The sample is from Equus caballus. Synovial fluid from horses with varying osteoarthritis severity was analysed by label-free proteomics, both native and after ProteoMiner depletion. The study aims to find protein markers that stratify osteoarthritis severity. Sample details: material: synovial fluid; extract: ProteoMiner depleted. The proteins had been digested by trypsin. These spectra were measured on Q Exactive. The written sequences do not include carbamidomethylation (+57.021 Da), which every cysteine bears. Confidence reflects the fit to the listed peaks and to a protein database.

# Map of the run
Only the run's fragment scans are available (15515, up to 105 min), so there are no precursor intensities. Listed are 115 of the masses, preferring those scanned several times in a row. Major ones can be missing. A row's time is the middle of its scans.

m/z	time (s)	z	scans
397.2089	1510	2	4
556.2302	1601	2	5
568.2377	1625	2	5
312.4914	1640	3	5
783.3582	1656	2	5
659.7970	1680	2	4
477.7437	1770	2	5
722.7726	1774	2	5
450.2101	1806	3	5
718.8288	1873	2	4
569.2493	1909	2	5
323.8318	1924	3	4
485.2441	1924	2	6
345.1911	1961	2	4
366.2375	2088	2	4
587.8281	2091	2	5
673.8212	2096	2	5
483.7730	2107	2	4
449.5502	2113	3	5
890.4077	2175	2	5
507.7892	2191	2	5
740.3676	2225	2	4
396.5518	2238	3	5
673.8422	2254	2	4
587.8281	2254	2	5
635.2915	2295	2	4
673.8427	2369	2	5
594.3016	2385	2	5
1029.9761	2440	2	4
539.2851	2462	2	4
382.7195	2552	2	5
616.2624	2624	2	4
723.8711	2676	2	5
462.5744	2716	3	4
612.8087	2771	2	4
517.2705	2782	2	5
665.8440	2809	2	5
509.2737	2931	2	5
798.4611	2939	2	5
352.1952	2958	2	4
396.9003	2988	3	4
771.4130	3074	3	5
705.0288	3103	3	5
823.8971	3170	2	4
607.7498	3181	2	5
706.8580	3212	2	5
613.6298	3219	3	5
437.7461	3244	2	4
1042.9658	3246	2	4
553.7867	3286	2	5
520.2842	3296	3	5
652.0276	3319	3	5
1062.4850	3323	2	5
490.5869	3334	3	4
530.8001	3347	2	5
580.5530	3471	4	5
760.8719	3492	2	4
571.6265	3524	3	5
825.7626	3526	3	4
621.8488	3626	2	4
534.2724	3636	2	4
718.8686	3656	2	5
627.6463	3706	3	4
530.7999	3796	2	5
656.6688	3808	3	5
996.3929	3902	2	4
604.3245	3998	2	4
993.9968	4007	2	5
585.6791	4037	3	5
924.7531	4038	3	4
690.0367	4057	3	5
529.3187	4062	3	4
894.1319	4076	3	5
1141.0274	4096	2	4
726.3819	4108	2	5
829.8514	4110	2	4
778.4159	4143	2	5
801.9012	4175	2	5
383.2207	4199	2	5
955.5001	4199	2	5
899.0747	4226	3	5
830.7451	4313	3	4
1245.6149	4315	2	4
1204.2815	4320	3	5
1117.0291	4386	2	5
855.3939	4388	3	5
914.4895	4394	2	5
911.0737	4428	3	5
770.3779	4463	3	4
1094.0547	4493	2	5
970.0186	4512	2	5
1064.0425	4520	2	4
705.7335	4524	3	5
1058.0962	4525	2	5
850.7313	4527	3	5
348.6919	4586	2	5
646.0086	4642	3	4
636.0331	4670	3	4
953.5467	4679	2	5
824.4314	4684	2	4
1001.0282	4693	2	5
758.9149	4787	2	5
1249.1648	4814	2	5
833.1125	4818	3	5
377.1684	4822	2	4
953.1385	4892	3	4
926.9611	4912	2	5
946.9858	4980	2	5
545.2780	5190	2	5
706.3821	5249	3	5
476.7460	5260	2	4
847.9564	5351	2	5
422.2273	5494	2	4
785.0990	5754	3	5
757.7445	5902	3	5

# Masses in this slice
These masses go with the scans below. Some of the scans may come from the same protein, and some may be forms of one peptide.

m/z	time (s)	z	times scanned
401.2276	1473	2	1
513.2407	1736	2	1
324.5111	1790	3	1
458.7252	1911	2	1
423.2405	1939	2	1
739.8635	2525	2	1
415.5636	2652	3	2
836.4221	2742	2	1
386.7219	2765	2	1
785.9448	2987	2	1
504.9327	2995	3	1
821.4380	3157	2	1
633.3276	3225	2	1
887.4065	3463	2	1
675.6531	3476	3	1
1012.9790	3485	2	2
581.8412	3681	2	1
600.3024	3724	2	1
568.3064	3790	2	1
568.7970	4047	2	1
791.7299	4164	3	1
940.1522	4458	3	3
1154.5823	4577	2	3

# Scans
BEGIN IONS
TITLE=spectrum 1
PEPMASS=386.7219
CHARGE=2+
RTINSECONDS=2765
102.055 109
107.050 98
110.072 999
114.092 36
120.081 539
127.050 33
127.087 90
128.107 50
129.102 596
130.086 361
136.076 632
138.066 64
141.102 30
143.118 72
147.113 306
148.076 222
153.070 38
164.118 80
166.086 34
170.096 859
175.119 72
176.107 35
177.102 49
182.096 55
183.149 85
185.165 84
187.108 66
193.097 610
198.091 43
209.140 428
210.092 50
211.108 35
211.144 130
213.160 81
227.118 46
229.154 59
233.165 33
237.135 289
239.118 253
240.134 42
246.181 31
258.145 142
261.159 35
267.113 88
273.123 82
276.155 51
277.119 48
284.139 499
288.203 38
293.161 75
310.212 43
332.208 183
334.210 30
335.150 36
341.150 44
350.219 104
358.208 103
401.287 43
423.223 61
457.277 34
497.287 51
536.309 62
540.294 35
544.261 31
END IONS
Annotated peaks: none
Sequence: none found

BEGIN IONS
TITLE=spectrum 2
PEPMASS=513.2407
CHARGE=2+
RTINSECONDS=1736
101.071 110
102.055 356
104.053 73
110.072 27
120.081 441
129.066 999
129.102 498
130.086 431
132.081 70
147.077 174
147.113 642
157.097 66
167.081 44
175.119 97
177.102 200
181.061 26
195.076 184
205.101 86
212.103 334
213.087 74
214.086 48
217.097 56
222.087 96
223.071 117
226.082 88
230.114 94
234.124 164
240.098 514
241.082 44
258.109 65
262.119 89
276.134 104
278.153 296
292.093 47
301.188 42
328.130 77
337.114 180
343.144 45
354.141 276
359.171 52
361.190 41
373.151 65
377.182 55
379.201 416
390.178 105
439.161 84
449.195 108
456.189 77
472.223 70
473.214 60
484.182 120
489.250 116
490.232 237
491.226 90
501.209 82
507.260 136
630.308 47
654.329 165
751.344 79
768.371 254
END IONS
Annotated peaks:
mz,ion
147.113,y_1
278.153,y_2
379.201,y_3
507.260,y_4
654.329,y_5
768.371,y_6
258.109,b_2
129.102,y_1-H2O
130.086,y_1-NH3
361.190,y_3-H2O
489.250,y_4-H2O
490.232,y_4-NH3
751.344,y_6-NH3
240.098,b_2-H2O
241.082,b_2-NH3
354.141,b_3-H2O
501.209,b_4-H2O
102.055,a_1
230.114,a_2
234.124,int. NF-CO
262.119,int. NF
276.134,int. FQ
359.171,int. FQT-H2O
377.182,int. FQT
390.178,int. QNF
491.226,int. NFQT
101.071,Q immonium
104.053,M immonium
120.081,F immonium
Sequence: EQNFQTMK
Confidence: 99%
Not ruled out: none close
Source protein: Alpha-2-macroglobulin (A2M, F6QAD8)

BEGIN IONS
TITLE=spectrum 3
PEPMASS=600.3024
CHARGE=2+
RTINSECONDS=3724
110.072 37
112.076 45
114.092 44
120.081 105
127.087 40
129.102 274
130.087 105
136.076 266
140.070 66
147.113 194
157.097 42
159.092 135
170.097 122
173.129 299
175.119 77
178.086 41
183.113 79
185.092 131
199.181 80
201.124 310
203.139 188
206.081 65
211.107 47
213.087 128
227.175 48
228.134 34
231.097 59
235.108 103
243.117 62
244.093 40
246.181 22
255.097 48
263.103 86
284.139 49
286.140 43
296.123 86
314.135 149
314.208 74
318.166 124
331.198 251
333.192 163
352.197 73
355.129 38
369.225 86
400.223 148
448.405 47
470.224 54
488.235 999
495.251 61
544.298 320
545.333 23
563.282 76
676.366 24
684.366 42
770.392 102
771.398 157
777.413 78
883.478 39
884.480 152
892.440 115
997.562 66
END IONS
Annotated peaks:
mz,ion
147.113,y_1
333.192,y_2
563.282,y_4
676.366,y_5
777.413,y_6
892.440,y_7
495.251,y_8²⁺
211.107,b_2
129.102,y_1-H2O
130.087,y_1-NH3
183.113,a_2
159.092,W immonium
Sequence: [-17.0265]-QVPDTITEWK
Confidence: 99%
Not ruled out: none close
Source protein: Pregnancy zone protein (LOC100061763, F6REX3)

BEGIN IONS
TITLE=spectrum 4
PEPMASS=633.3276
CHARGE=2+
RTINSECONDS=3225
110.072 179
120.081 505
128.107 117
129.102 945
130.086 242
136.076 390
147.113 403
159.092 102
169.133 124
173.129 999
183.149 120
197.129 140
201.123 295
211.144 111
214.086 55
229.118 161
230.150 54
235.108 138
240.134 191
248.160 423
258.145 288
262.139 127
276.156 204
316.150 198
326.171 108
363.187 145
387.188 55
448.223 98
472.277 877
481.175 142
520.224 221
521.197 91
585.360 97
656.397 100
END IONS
Annotated peaks:
mz,ion
147.113,y_1
276.156,y_2
472.277,y_4
585.360,y_5
656.397,y_6
201.123,b_2
316.150,b_3
129.102,y_1-H2O
130.086,y_1-NH3
258.145,y_2-H2O
173.129,a_2
169.133,int. PV-CO
183.149,int. IP-CO
197.129,int. PV
211.144,int. IP
229.118,int. LD
326.171,int. PVE
481.175,int. DFM[+15.9949]A
120.081,F immonium
Sequence: SLDFM[+15.9949]AIPVEK
Confidence: 99%
Not ruled out: none close
Source protein: Alpha-2-macroglobulin (A2M, F6QAD8)

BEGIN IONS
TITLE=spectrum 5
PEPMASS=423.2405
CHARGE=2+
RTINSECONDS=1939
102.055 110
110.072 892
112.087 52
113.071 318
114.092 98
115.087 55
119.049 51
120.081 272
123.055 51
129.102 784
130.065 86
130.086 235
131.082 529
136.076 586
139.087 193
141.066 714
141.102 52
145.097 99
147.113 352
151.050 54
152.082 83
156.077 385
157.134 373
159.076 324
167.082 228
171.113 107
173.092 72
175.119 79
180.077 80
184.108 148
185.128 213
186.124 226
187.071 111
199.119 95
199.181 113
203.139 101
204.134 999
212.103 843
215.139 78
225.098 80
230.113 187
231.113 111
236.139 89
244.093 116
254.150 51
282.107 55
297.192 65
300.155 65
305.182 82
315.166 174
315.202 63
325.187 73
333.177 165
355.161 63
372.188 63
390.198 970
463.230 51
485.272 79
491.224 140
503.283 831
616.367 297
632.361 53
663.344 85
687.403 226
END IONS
Annotated peaks:
mz,ion
147.113,y_1
204.134,y_2
333.177,y_3
390.198,y_4
503.283,y_5
616.367,y_6
687.403,y_7
159.076,b_2
230.113,b_3
129.102,y_1-H2O
130.086,y_1-NH3
186.124,y_2-H2O
315.166,y_3-H2O
372.188,y_4-H2O
485.272,y_5-H2O
141.066,b_2-H2O
212.103,b_3-H2O
325.187,b_4-H2O
131.082,a_2
145.097,int. TA-CO
157.134,int. AL-CO
171.113,int. LG
173.092,int. TA
185.128,int. AL
187.071,int. GE
244.093,int. GEG
300.155,int. LGE
102.055,E immonium
Sequence: GTALLGEGK
Confidence: 99%
Not ruled out: none close
Source protein: Apolipoprotein B (APOB, A0A3Q2HRX3)

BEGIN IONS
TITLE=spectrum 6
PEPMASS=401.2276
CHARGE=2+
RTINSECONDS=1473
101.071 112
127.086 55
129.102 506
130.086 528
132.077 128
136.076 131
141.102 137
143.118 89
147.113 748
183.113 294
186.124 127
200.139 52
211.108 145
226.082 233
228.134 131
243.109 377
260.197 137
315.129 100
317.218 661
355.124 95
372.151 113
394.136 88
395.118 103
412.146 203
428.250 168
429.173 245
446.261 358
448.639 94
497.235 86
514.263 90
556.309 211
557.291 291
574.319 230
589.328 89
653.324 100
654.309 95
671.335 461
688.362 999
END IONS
Annotated peaks:
mz,ion
147.113,y_1
260.197,y_2
317.218,y_3
446.261,y_4
574.319,y_5
688.362,y_6
228.134,b_2
129.102,y_1-H2O
130.086,y_1-NH3
428.250,y_4-H2O
556.309,y_5-H2O
557.291,y_5-NH3
671.335,y_6-NH3
211.108,b_2-NH3
200.139,a_2
243.109,int. NQ
315.129,int. QEG
372.151,int. NQE
429.173,int. NQEG
101.071,Q immonium
Sequence: INQEGLK
Confidence: 99%
Not ruled out: none close
Source protein: Apolipoprotein B (APOB, A0A3Q2HRX3)

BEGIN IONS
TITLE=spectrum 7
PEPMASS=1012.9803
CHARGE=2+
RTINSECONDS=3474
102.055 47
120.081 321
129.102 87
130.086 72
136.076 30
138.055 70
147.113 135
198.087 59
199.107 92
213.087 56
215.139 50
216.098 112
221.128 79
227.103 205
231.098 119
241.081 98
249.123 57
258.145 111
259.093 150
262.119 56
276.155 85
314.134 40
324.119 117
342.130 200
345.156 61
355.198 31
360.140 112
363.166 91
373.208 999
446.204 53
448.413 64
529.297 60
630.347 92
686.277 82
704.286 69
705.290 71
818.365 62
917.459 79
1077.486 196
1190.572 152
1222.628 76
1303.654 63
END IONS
Annotated peaks:
mz,ion
147.113,y_1
276.155,y_2
373.208,y_3
529.297,y_5
630.347,y_6
917.459,y_9
1077.486,y_10
1190.572,y_11
1303.654,y_12
259.093,b_2
360.140,b_3
129.102,y_1-H2O
130.086,y_1-NH3
258.145,y_2-H2O
355.198,y_3-H2O
241.081,b_2-H2O
342.130,b_3-H2O
704.286,b_6-H2O
102.055,a_1
231.098,a_2
198.087,int. NT-H2O
199.107,int. PE-CO
215.139,int. TL
216.098,int. NT
221.128,int. TF-CO
227.103,int. PE
249.123,int. TF
262.119,int. FN
345.156,int. LCA
363.166,int. TFN
120.081,F immonium
Sequence: EETFNTLLCASETGVPEK
Confidence: 99%
Not ruled out: none close
Source protein: Pregnancy zone protein (LOC100061763, F6REX3)

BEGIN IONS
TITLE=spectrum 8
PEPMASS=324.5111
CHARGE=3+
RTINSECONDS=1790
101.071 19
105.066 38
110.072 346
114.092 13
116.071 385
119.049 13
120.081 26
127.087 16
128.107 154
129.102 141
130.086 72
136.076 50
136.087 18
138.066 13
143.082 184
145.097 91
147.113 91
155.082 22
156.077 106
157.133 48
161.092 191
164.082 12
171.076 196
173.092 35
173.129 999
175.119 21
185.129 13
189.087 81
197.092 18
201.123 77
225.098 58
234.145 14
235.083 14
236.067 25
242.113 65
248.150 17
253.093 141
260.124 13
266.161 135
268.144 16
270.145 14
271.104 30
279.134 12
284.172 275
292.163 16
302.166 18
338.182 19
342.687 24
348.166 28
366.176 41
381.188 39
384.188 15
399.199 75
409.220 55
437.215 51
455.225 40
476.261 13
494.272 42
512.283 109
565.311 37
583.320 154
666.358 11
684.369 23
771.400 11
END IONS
Annotated peaks:
mz,ion
147.113,y_1
284.172,y_2
399.199,y_3
512.283,y_4
583.320,y_5
292.163,y_5²⁺
684.369,y_6
342.687,y_6²⁺
771.400,y_7
201.123,b_2
129.102,y_1-H2O
130.086,y_1-NH3
266.161,y_2-H2O
381.188,y_3-H2O
494.272,y_4-H2O
565.311,y_5-H2O
666.358,y_6-H2O
270.145,b_3-H2O
173.129,a_2
145.097,int. TA-CO
155.082,int. TA-H2O
157.133,int. AL-CO
161.092,int. ST-CO
171.076,int. ST-H2O
173.092,int. TA
185.129,int. AL
189.087,int. ST
225.098,int. DH-CO
242.113,int. STA-H2O
253.093,int. DH
260.124,int. STA
366.176,int. LDH
437.215,int. ALDH
110.072,H immonium
Sequence: SISTALDHK
Confidence: 99%
Not ruled out: none close
Source protein: Apolipoprotein B (APOB, A0A3Q2HRX3)

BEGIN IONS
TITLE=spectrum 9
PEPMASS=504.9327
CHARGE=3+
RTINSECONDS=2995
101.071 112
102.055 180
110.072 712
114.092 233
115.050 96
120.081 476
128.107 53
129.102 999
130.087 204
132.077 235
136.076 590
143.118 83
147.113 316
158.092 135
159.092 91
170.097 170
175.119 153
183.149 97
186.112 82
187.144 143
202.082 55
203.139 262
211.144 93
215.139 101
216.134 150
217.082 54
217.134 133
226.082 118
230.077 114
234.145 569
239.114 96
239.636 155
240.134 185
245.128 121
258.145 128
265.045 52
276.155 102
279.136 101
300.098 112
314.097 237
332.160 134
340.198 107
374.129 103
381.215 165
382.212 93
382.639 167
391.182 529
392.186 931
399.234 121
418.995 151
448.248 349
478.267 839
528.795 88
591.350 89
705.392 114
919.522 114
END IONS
Annotated peaks:
mz,ion
147.113,y_1
234.145,y_2
381.215,y_3
478.267,y_4
239.636,y_4²⁺
591.350,y_5
705.392,y_6
919.522,y_8
528.795,y_9²⁺
129.102,y_1-H2O
130.087,y_1-NH3
216.134,y_2-H2O
226.082,b_2-NH3
332.160,int. PFS
101.071,Q immonium
110.072,H immonium
120.081,F immonium
Sequence: NQDVHTINLPFSK
Confidence: 99%
Not ruled out: none close
Source protein: Apolipoprotein B (APOB, A0A3Q2HRX3)

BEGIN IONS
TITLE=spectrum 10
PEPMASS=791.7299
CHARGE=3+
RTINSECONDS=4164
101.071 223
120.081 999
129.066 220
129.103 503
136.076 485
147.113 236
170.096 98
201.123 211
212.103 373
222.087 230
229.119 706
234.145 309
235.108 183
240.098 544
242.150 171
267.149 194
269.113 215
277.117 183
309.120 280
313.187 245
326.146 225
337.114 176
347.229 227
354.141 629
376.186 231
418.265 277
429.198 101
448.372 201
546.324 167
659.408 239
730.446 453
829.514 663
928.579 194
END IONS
Annotated peaks:
mz,ion
147.113,y_1
234.145,y_2
347.229,y_3
418.265,y_4
546.324,y_5
659.408,y_6
730.446,y_7
829.514,y_8
928.579,y_9
240.098,b_2
354.141,b_3
129.103,y_1-H2O
201.123,y_4-NH3²⁺
222.087,b_2-H2O
337.114,b_3-NH3
212.103,a_2
326.146,a_3
235.108,int. FS
242.150,int. LQ
313.187,int. ALQ
101.071,Q immonium
120.081,F immonium
Sequence: [-17.0265]-QQNPNGGFSSTQDTVVALQALSK
Confidence: 99%
Not ruled out: none close
Source protein: Pregnancy zone protein (LOC100061763, F6REX3)

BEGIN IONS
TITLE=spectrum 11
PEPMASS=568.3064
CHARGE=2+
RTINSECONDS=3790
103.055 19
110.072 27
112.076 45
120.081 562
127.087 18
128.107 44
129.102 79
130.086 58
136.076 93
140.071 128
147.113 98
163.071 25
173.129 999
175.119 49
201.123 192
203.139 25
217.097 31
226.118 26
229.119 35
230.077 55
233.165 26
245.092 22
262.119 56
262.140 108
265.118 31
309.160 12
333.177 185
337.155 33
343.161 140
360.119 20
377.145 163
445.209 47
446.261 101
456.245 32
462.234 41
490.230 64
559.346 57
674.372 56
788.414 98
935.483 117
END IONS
Annotated peaks:
mz,ion
147.113,y_1
262.140,y_2
333.177,y_3
446.261,y_4
559.346,y_5
674.372,y_6
788.414,y_7
935.483,y_8
201.123,b_2
462.234,b_4
129.102,y_1-H2O
130.086,y_1-NH3
445.209,b_4-NH3
173.129,a_2
229.119,int. DL
230.077,int. ND
262.119,int. FN
343.161,int. NDL
377.145,int. FND
456.245,int. NDLI
490.230,int. LFND
120.081,F immonium
Sequence: SLFNDLIADK
Confidence: 99%
Not ruled out: none close
Source protein: Alpha-2-macroglobulin (A2M, F6QAD8)

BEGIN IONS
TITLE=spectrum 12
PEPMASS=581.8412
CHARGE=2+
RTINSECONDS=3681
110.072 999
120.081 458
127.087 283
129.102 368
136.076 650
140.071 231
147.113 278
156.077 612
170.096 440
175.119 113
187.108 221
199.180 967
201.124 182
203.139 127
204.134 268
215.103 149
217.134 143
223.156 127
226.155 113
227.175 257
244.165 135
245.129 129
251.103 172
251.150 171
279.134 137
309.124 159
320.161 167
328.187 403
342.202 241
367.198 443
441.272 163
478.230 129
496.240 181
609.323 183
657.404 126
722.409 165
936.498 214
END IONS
Annotated peaks:
mz,ion
147.113,y_1
204.134,y_2
367.198,y_3
496.240,y_4
609.323,y_5
722.409,y_6
936.498,y_8
227.175,b_2
342.202,b_3
441.272,b_4
129.102,y_1-H2O
187.108,y_2-NH3
478.230,y_4-H2O
199.180,a_2
215.103,int. DV
328.187,int. IDV
136.076,Y immonium
Sequence: LIDVILEYGK
Confidence: 99%
Not ruled out: none close
Source protein: Apolipoprotein B (APOB, A0A3Q2HRX3)

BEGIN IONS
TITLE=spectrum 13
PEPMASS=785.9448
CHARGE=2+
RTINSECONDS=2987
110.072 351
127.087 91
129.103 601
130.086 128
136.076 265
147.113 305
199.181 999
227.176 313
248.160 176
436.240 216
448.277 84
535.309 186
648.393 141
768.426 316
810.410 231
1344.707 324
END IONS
Annotated peaks:
mz,ion
147.113,y_1
248.160,y_2
436.240,y_4
535.309,y_5
648.393,y_6
1344.707,y_13
227.176,b_2
129.103,y_1-H2O
130.086,y_1-NH3
768.426,b_8-H2O
199.181,a_2
110.072,H immonium
Sequence: LLSGSNTLHLVSTTK
Confidence: 90%
Not ruled out: none close
Source protein: Apolipoprotein B (APOB, A0A3Q2HRX3)

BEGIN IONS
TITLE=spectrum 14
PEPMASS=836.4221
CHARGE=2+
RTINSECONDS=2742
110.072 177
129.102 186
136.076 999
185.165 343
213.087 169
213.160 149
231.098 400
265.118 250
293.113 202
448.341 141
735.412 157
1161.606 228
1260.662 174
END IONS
Annotated peaks:
mz,ion
213.160,b_2
735.412,b_7
1161.606,b_13
1260.662,b_14
231.098,y_2-H2O
185.165,a_2
265.118,int. YE-CO
293.113,int. YE
110.072,H immonium
136.076,Y immonium
Sequence: LVSGIQHPGSAGGVYET
Confidence: 90%
Not ruled out: none close
Source protein: Lectin, mannose binding 1 (LMAN1, F6WCE5)

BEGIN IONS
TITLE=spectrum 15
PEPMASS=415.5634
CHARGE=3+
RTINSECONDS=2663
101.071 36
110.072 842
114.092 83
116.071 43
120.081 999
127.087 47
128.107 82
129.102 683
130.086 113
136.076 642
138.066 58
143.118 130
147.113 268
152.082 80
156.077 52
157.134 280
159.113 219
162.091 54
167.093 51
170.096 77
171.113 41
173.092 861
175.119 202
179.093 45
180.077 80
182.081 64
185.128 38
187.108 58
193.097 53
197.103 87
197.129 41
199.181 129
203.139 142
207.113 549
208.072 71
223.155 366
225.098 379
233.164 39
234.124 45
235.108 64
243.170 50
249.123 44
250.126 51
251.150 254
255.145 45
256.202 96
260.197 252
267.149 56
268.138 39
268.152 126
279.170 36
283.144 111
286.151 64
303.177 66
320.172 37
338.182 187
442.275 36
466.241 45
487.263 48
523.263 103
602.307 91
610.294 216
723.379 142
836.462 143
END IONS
Annotated peaks:
mz,ion
175.119,y_1
303.177,y_2
466.241,y_3
523.263,y_4
610.294,y_5
723.379,y_6
836.462,y_7
487.263,y_8²⁺
185.128,b_2
286.151,y_2-NH3
157.134,a_2
320.172,int. ISH-H2O
338.182,int. ISH
101.071,Q immonium
110.072,H immonium
136.076,Y immonium
Sequence: AISHLISGYQR
Confidence: 99%
Not ruled out: none close
Source protein: Pregnancy zone protein (LOC100061763, F6REX3)

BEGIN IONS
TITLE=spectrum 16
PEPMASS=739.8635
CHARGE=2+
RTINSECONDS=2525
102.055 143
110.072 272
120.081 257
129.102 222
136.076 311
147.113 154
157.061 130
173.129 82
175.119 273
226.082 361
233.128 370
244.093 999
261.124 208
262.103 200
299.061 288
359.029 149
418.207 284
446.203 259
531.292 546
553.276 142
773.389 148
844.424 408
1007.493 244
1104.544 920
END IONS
Annotated peaks:
mz,ion
175.119,y_1
418.207,y_3
531.292,y_4
773.389,y_6
844.424,y_7
1007.493,y_8
1104.544,y_9
262.103,b_3
157.061,b_2-H2O
244.093,b_3-H2O
233.128,int. PY-CO
261.124,int. PY
136.076,Y immonium
Sequence: SSSLPYAQNLQDR
Confidence: 99%
Not ruled out: none close
Source protein: Apolipoprotein B (APOB, A0A3Q2HRX3)

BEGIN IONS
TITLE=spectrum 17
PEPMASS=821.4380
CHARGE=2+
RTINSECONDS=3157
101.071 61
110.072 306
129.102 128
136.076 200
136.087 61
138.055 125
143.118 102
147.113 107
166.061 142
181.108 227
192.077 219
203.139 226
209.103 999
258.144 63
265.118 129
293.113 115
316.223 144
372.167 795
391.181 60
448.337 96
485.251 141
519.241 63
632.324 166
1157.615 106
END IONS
Annotated peaks:
mz,ion
147.113,y_1
391.181,y_3
519.241,y_4
632.324,y_5
1157.615,y_10
209.103,b_2
372.167,b_3
485.251,b_4
129.102,y_1-H2O
258.144,y_2-H2O
181.108,a_2
101.071,Q immonium
110.072,H immonium
136.076,Y immonium
Sequence: AHYILNGQILQDEK
Confidence: 99%
Not ruled out: none close
Source protein: Pregnancy zone protein (LOC100061763, F6REX3)

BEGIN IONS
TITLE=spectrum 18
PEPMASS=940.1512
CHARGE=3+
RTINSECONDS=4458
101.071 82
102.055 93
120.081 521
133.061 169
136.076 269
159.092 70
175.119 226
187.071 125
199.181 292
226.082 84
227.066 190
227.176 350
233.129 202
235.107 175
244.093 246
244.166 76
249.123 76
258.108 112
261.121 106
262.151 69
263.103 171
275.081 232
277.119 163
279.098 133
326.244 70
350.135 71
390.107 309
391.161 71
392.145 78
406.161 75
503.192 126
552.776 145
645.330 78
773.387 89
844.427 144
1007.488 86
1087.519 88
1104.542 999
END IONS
Relative to scan 16, this peptide measures about 1339.72 Da heavier. The peaks in common include scan 16's y_1, y_6, y_7, y_8 and y_9.
Annotated peaks:
mz,ion
175.119,y_1
645.330,y_5
773.387,y_6
844.427,y_7
1007.488,y_8
1104.542,y_9
552.776,y_9²⁺
227.176,b_2
326.244,b_3
1087.519,y_9-NH3
199.181,a_2
233.129,int. PY-CO
235.107,int. YA
244.093,int. QD
258.108,int. QE
261.121,int. PY
101.071,Q immonium
102.055,E immonium
136.076,Y immonium
159.092,W immonium
Sequence: LIVATNTWLQEASSSLPYAQNLQDR
Confidence: 90%
Not ruled out: none close
Source protein: Apolipoprotein B (APOB, A0A3Q2HRX3)

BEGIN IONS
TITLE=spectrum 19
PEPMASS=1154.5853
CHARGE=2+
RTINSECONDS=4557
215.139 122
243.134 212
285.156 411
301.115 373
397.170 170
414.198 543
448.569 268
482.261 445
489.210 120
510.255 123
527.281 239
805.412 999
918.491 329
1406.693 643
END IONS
Annotated peaks:
mz,ion
805.412,y_7
918.491,y_8
1406.693,y_12
243.134,b_2
414.198,b_4
527.281,b_5
397.170,b_4-NH3
510.255,b_5-NH3
215.139,a_2
285.156,int. GNL
301.115,int. EGN
489.210,int. PNNY
Sequence: IEGNLIFDPNNYLPTESMLK
Confidence: 90%
Not ruled out: none close
Source protein: Apolipoprotein B (APOB, A0A3Q2HRX3)

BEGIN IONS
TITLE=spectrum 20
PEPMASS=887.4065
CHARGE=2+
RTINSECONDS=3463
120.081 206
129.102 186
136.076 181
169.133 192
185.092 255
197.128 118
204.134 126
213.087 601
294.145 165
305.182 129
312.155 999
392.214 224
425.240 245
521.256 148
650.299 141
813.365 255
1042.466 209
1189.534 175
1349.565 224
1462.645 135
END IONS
Annotated peaks:
mz,ion
204.134,y_2
305.182,y_3
392.214,y_4
521.256,y_5
650.299,y_6
813.365,y_7
1042.466,y_9
1189.534,y_10
1349.565,y_11
1462.645,y_12
213.087,b_2
312.155,b_3
425.240,b_4
129.102,y_1-H2O
294.145,b_3-H2O
185.092,a_2
169.133,int. PV-CO
197.128,int. PV
120.081,F immonium
136.076,Y immonium
Sequence: DPVLCFTQYEESTGK
Confidence: 99%
Not ruled out: none close
Source protein: Complement factor properdin (CFP, F6SP74)

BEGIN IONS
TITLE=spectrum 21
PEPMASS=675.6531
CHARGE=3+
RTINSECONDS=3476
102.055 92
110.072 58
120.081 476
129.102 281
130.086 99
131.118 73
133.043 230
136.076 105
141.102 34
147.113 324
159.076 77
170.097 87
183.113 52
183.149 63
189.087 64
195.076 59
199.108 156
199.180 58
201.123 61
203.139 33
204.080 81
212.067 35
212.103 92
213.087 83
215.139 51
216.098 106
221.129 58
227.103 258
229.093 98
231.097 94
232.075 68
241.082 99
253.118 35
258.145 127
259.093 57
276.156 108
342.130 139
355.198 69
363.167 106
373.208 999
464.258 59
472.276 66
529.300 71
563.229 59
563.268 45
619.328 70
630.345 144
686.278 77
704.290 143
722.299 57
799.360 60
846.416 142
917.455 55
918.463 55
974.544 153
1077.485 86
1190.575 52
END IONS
The same neutral mass as scan 7, at another charge and at about the same time. The peaks in common include scan 7's y_1, y_2, y_3, y_5, y_6, y_9, y_10 and y_11.
Annotated peaks:
mz,ion
147.113,y_1
276.156,y_2
373.208,y_3
472.276,y_4
529.300,y_5
630.345,y_6
846.416,y_8
917.455,y_9
1077.485,y_10
1190.575,y_11
259.093,b_2
722.299,b_6
129.102,y_1-H2O
130.086,y_1-NH3
258.145,y_2-H2O
355.198,y_3-H2O
241.082,b_2-H2O
342.130,b_3-H2O
704.290,b_6-H2O
102.055,a_1
231.097,a_2
159.076,int. AS
199.108,int. PE-CO
204.080,int. CA-CO
215.139,int. TL
216.098,int. NT
227.103,int. PE
232.075,int. CA
363.167,int. TFN
120.081,F immonium
133.043,C(cam) immonium
918.463,y_9 13C
Sequence: EETFNTLLCASETGVPEK
Confidence: 99%
Not ruled out: none close
Source protein: Pregnancy zone protein (LOC100061763, F6REX3)

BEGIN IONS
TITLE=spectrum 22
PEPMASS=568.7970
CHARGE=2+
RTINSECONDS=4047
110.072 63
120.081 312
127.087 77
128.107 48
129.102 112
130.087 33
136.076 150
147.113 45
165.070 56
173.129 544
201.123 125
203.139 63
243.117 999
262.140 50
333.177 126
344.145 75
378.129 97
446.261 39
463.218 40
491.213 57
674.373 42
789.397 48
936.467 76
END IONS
Against scan 11, the neutral mass is about 0.98 Da heavier. The peaks in common include that scan's b_2, y_1, y_2, y_3, y_4 and y_6. Moved by the same mass: that scan's b_4 to 463.218, y_7 to 789.397, y_8 to 936.467.
Annotated peaks:
mz,ion
147.113,y_1
262.140,y_2
333.177,y_3
446.261,y_4
674.373,y_6
789.397,y_7
936.467,y_8
201.123,b_2
463.218,b_4
129.102,y_1-H2O
130.087,y_1-NH3
173.129,a_2
344.145,int. N[+0.9840]DL
378.129,int. FN[+0.9840]D
491.213,int. LFN[+0.9840]D
120.081,F immonium
Sequence: SLFN[+0.9840]DLIADK
Confidence: 99%
Not ruled out: none close
Source protein: Alpha-2-macroglobulin (A2M, F6QAD8)

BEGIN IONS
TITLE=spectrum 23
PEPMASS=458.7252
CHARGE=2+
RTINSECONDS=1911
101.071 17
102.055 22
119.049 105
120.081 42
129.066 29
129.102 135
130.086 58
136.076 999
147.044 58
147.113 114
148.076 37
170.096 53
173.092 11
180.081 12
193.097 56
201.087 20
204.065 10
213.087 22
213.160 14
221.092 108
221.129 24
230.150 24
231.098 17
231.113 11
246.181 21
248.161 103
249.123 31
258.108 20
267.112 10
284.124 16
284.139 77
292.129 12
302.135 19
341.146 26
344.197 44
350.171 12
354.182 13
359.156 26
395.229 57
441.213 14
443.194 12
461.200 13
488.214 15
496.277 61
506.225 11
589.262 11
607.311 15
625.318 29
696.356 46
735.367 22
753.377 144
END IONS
Annotated peaks:
mz,ion
147.113,y_1
248.161,y_2
395.229,y_3
496.277,y_4
625.318,y_5
696.356,y_6
753.377,y_7
221.092,b_2
292.129,b_3
129.102,y_1-H2O
130.086,y_1-NH3
230.150,y_2-H2O
607.311,y_5-H2O
735.367,y_7-H2O
193.097,a_2
101.071,int. GA-CO
129.066,int. GA
173.092,int. AE-CO
201.087,int. AE
213.087,int. ET-H2O
221.129,int. TF-CO
231.098,int. ET
231.113,int. TF-H2O
249.123,int. TF
258.108,int. GAE
284.124,int. AET-H2O
302.135,int. AET
350.171,int. TFT
359.156,int. GAET
102.055,E immonium
120.081,F immonium
136.076,Y immonium
Sequence: YGAETFTK
Confidence: 99%
Not ruled out: none close
Source protein: Pregnancy zone protein (LOC100061763, F6REX3)

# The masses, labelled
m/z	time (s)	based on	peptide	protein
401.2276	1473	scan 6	INQEGLK	APOB
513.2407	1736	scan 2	EQNFQTMK	A2M
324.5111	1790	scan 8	SISTALDHK	APOB
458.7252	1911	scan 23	YGAETFTK	Pregnancy zone protein (F6REX3)
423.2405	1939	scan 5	GTALLGEGK	APOB
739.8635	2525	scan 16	SSSLPYAQNLQDR	APOB
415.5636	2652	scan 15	AISHLISGYQR	Pregnancy zone protein (F6REX3)
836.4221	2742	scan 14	LVSGIQHPGSAGGVYET	LMAN1
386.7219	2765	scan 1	unlabelled	-
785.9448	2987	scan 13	LLSGSNTLHLVSTTK	APOB
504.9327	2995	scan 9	NQDVHTINLPFSK	APOB
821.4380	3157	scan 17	AHYILNGQILQDEK	Pregnancy zone protein (F6REX3)
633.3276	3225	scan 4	SLDFM[+15.9949]AIPVEK	A2M
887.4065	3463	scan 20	DPVLCFTQYEESTGK	CFP
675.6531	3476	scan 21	EETFNTLLCASETGVPEK	Pregnancy zone protein (F6REX3)
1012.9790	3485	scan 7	EETFNTLLCASETGVPEK	Pregnancy zone protein (F6REX3)
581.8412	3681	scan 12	LIDVILEYGK	APOB
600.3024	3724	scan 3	[-17.0265]-QVPDTITEWK	Pregnancy zone protein (F6REX3)
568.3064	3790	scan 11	SLFNDLIADK	A2M
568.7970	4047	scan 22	SLFN[+0.9840]DLIADK	A2M
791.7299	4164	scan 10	[-17.0265]-QQNPNGGFSSTQDTVVALQALSK	Pregnancy zone protein (F6REX3)
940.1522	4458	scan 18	LIVATNTWLQEASSSLPYAQNLQDR	APOB
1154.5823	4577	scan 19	IEGNLIFDPNNYLPTESMLK	APOB

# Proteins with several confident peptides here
- Scans 2, 4, 11 and 22: 3 peptides of Alpha-2-macroglobulin (A2M, F6QAD8). These scans cover residues 72-81, 313-320 and 826-836 of its 1467 residues.
- Scans 3, 7, 10, 15, 17, 21 and 23: 6 peptides of Pregnancy zone protein (LOC100061763, F6REX3). These scans cover residues 476-489, 763-772, 919-936, 1010-1020 and 1246-1276 of its 1477 residues.
- Scans 5, 6, 8, 9, 12, 13, 16, 18 and 19: 9 peptides of Apolipoprotein B (APOB, A0A3Q2HRX3). These scans cover residues 650-669, 930-944, 1225-1249, 1725-1731, 1953-1961, 2057-2069, 3001-3009 and 4260-4269 of its 4562 residues.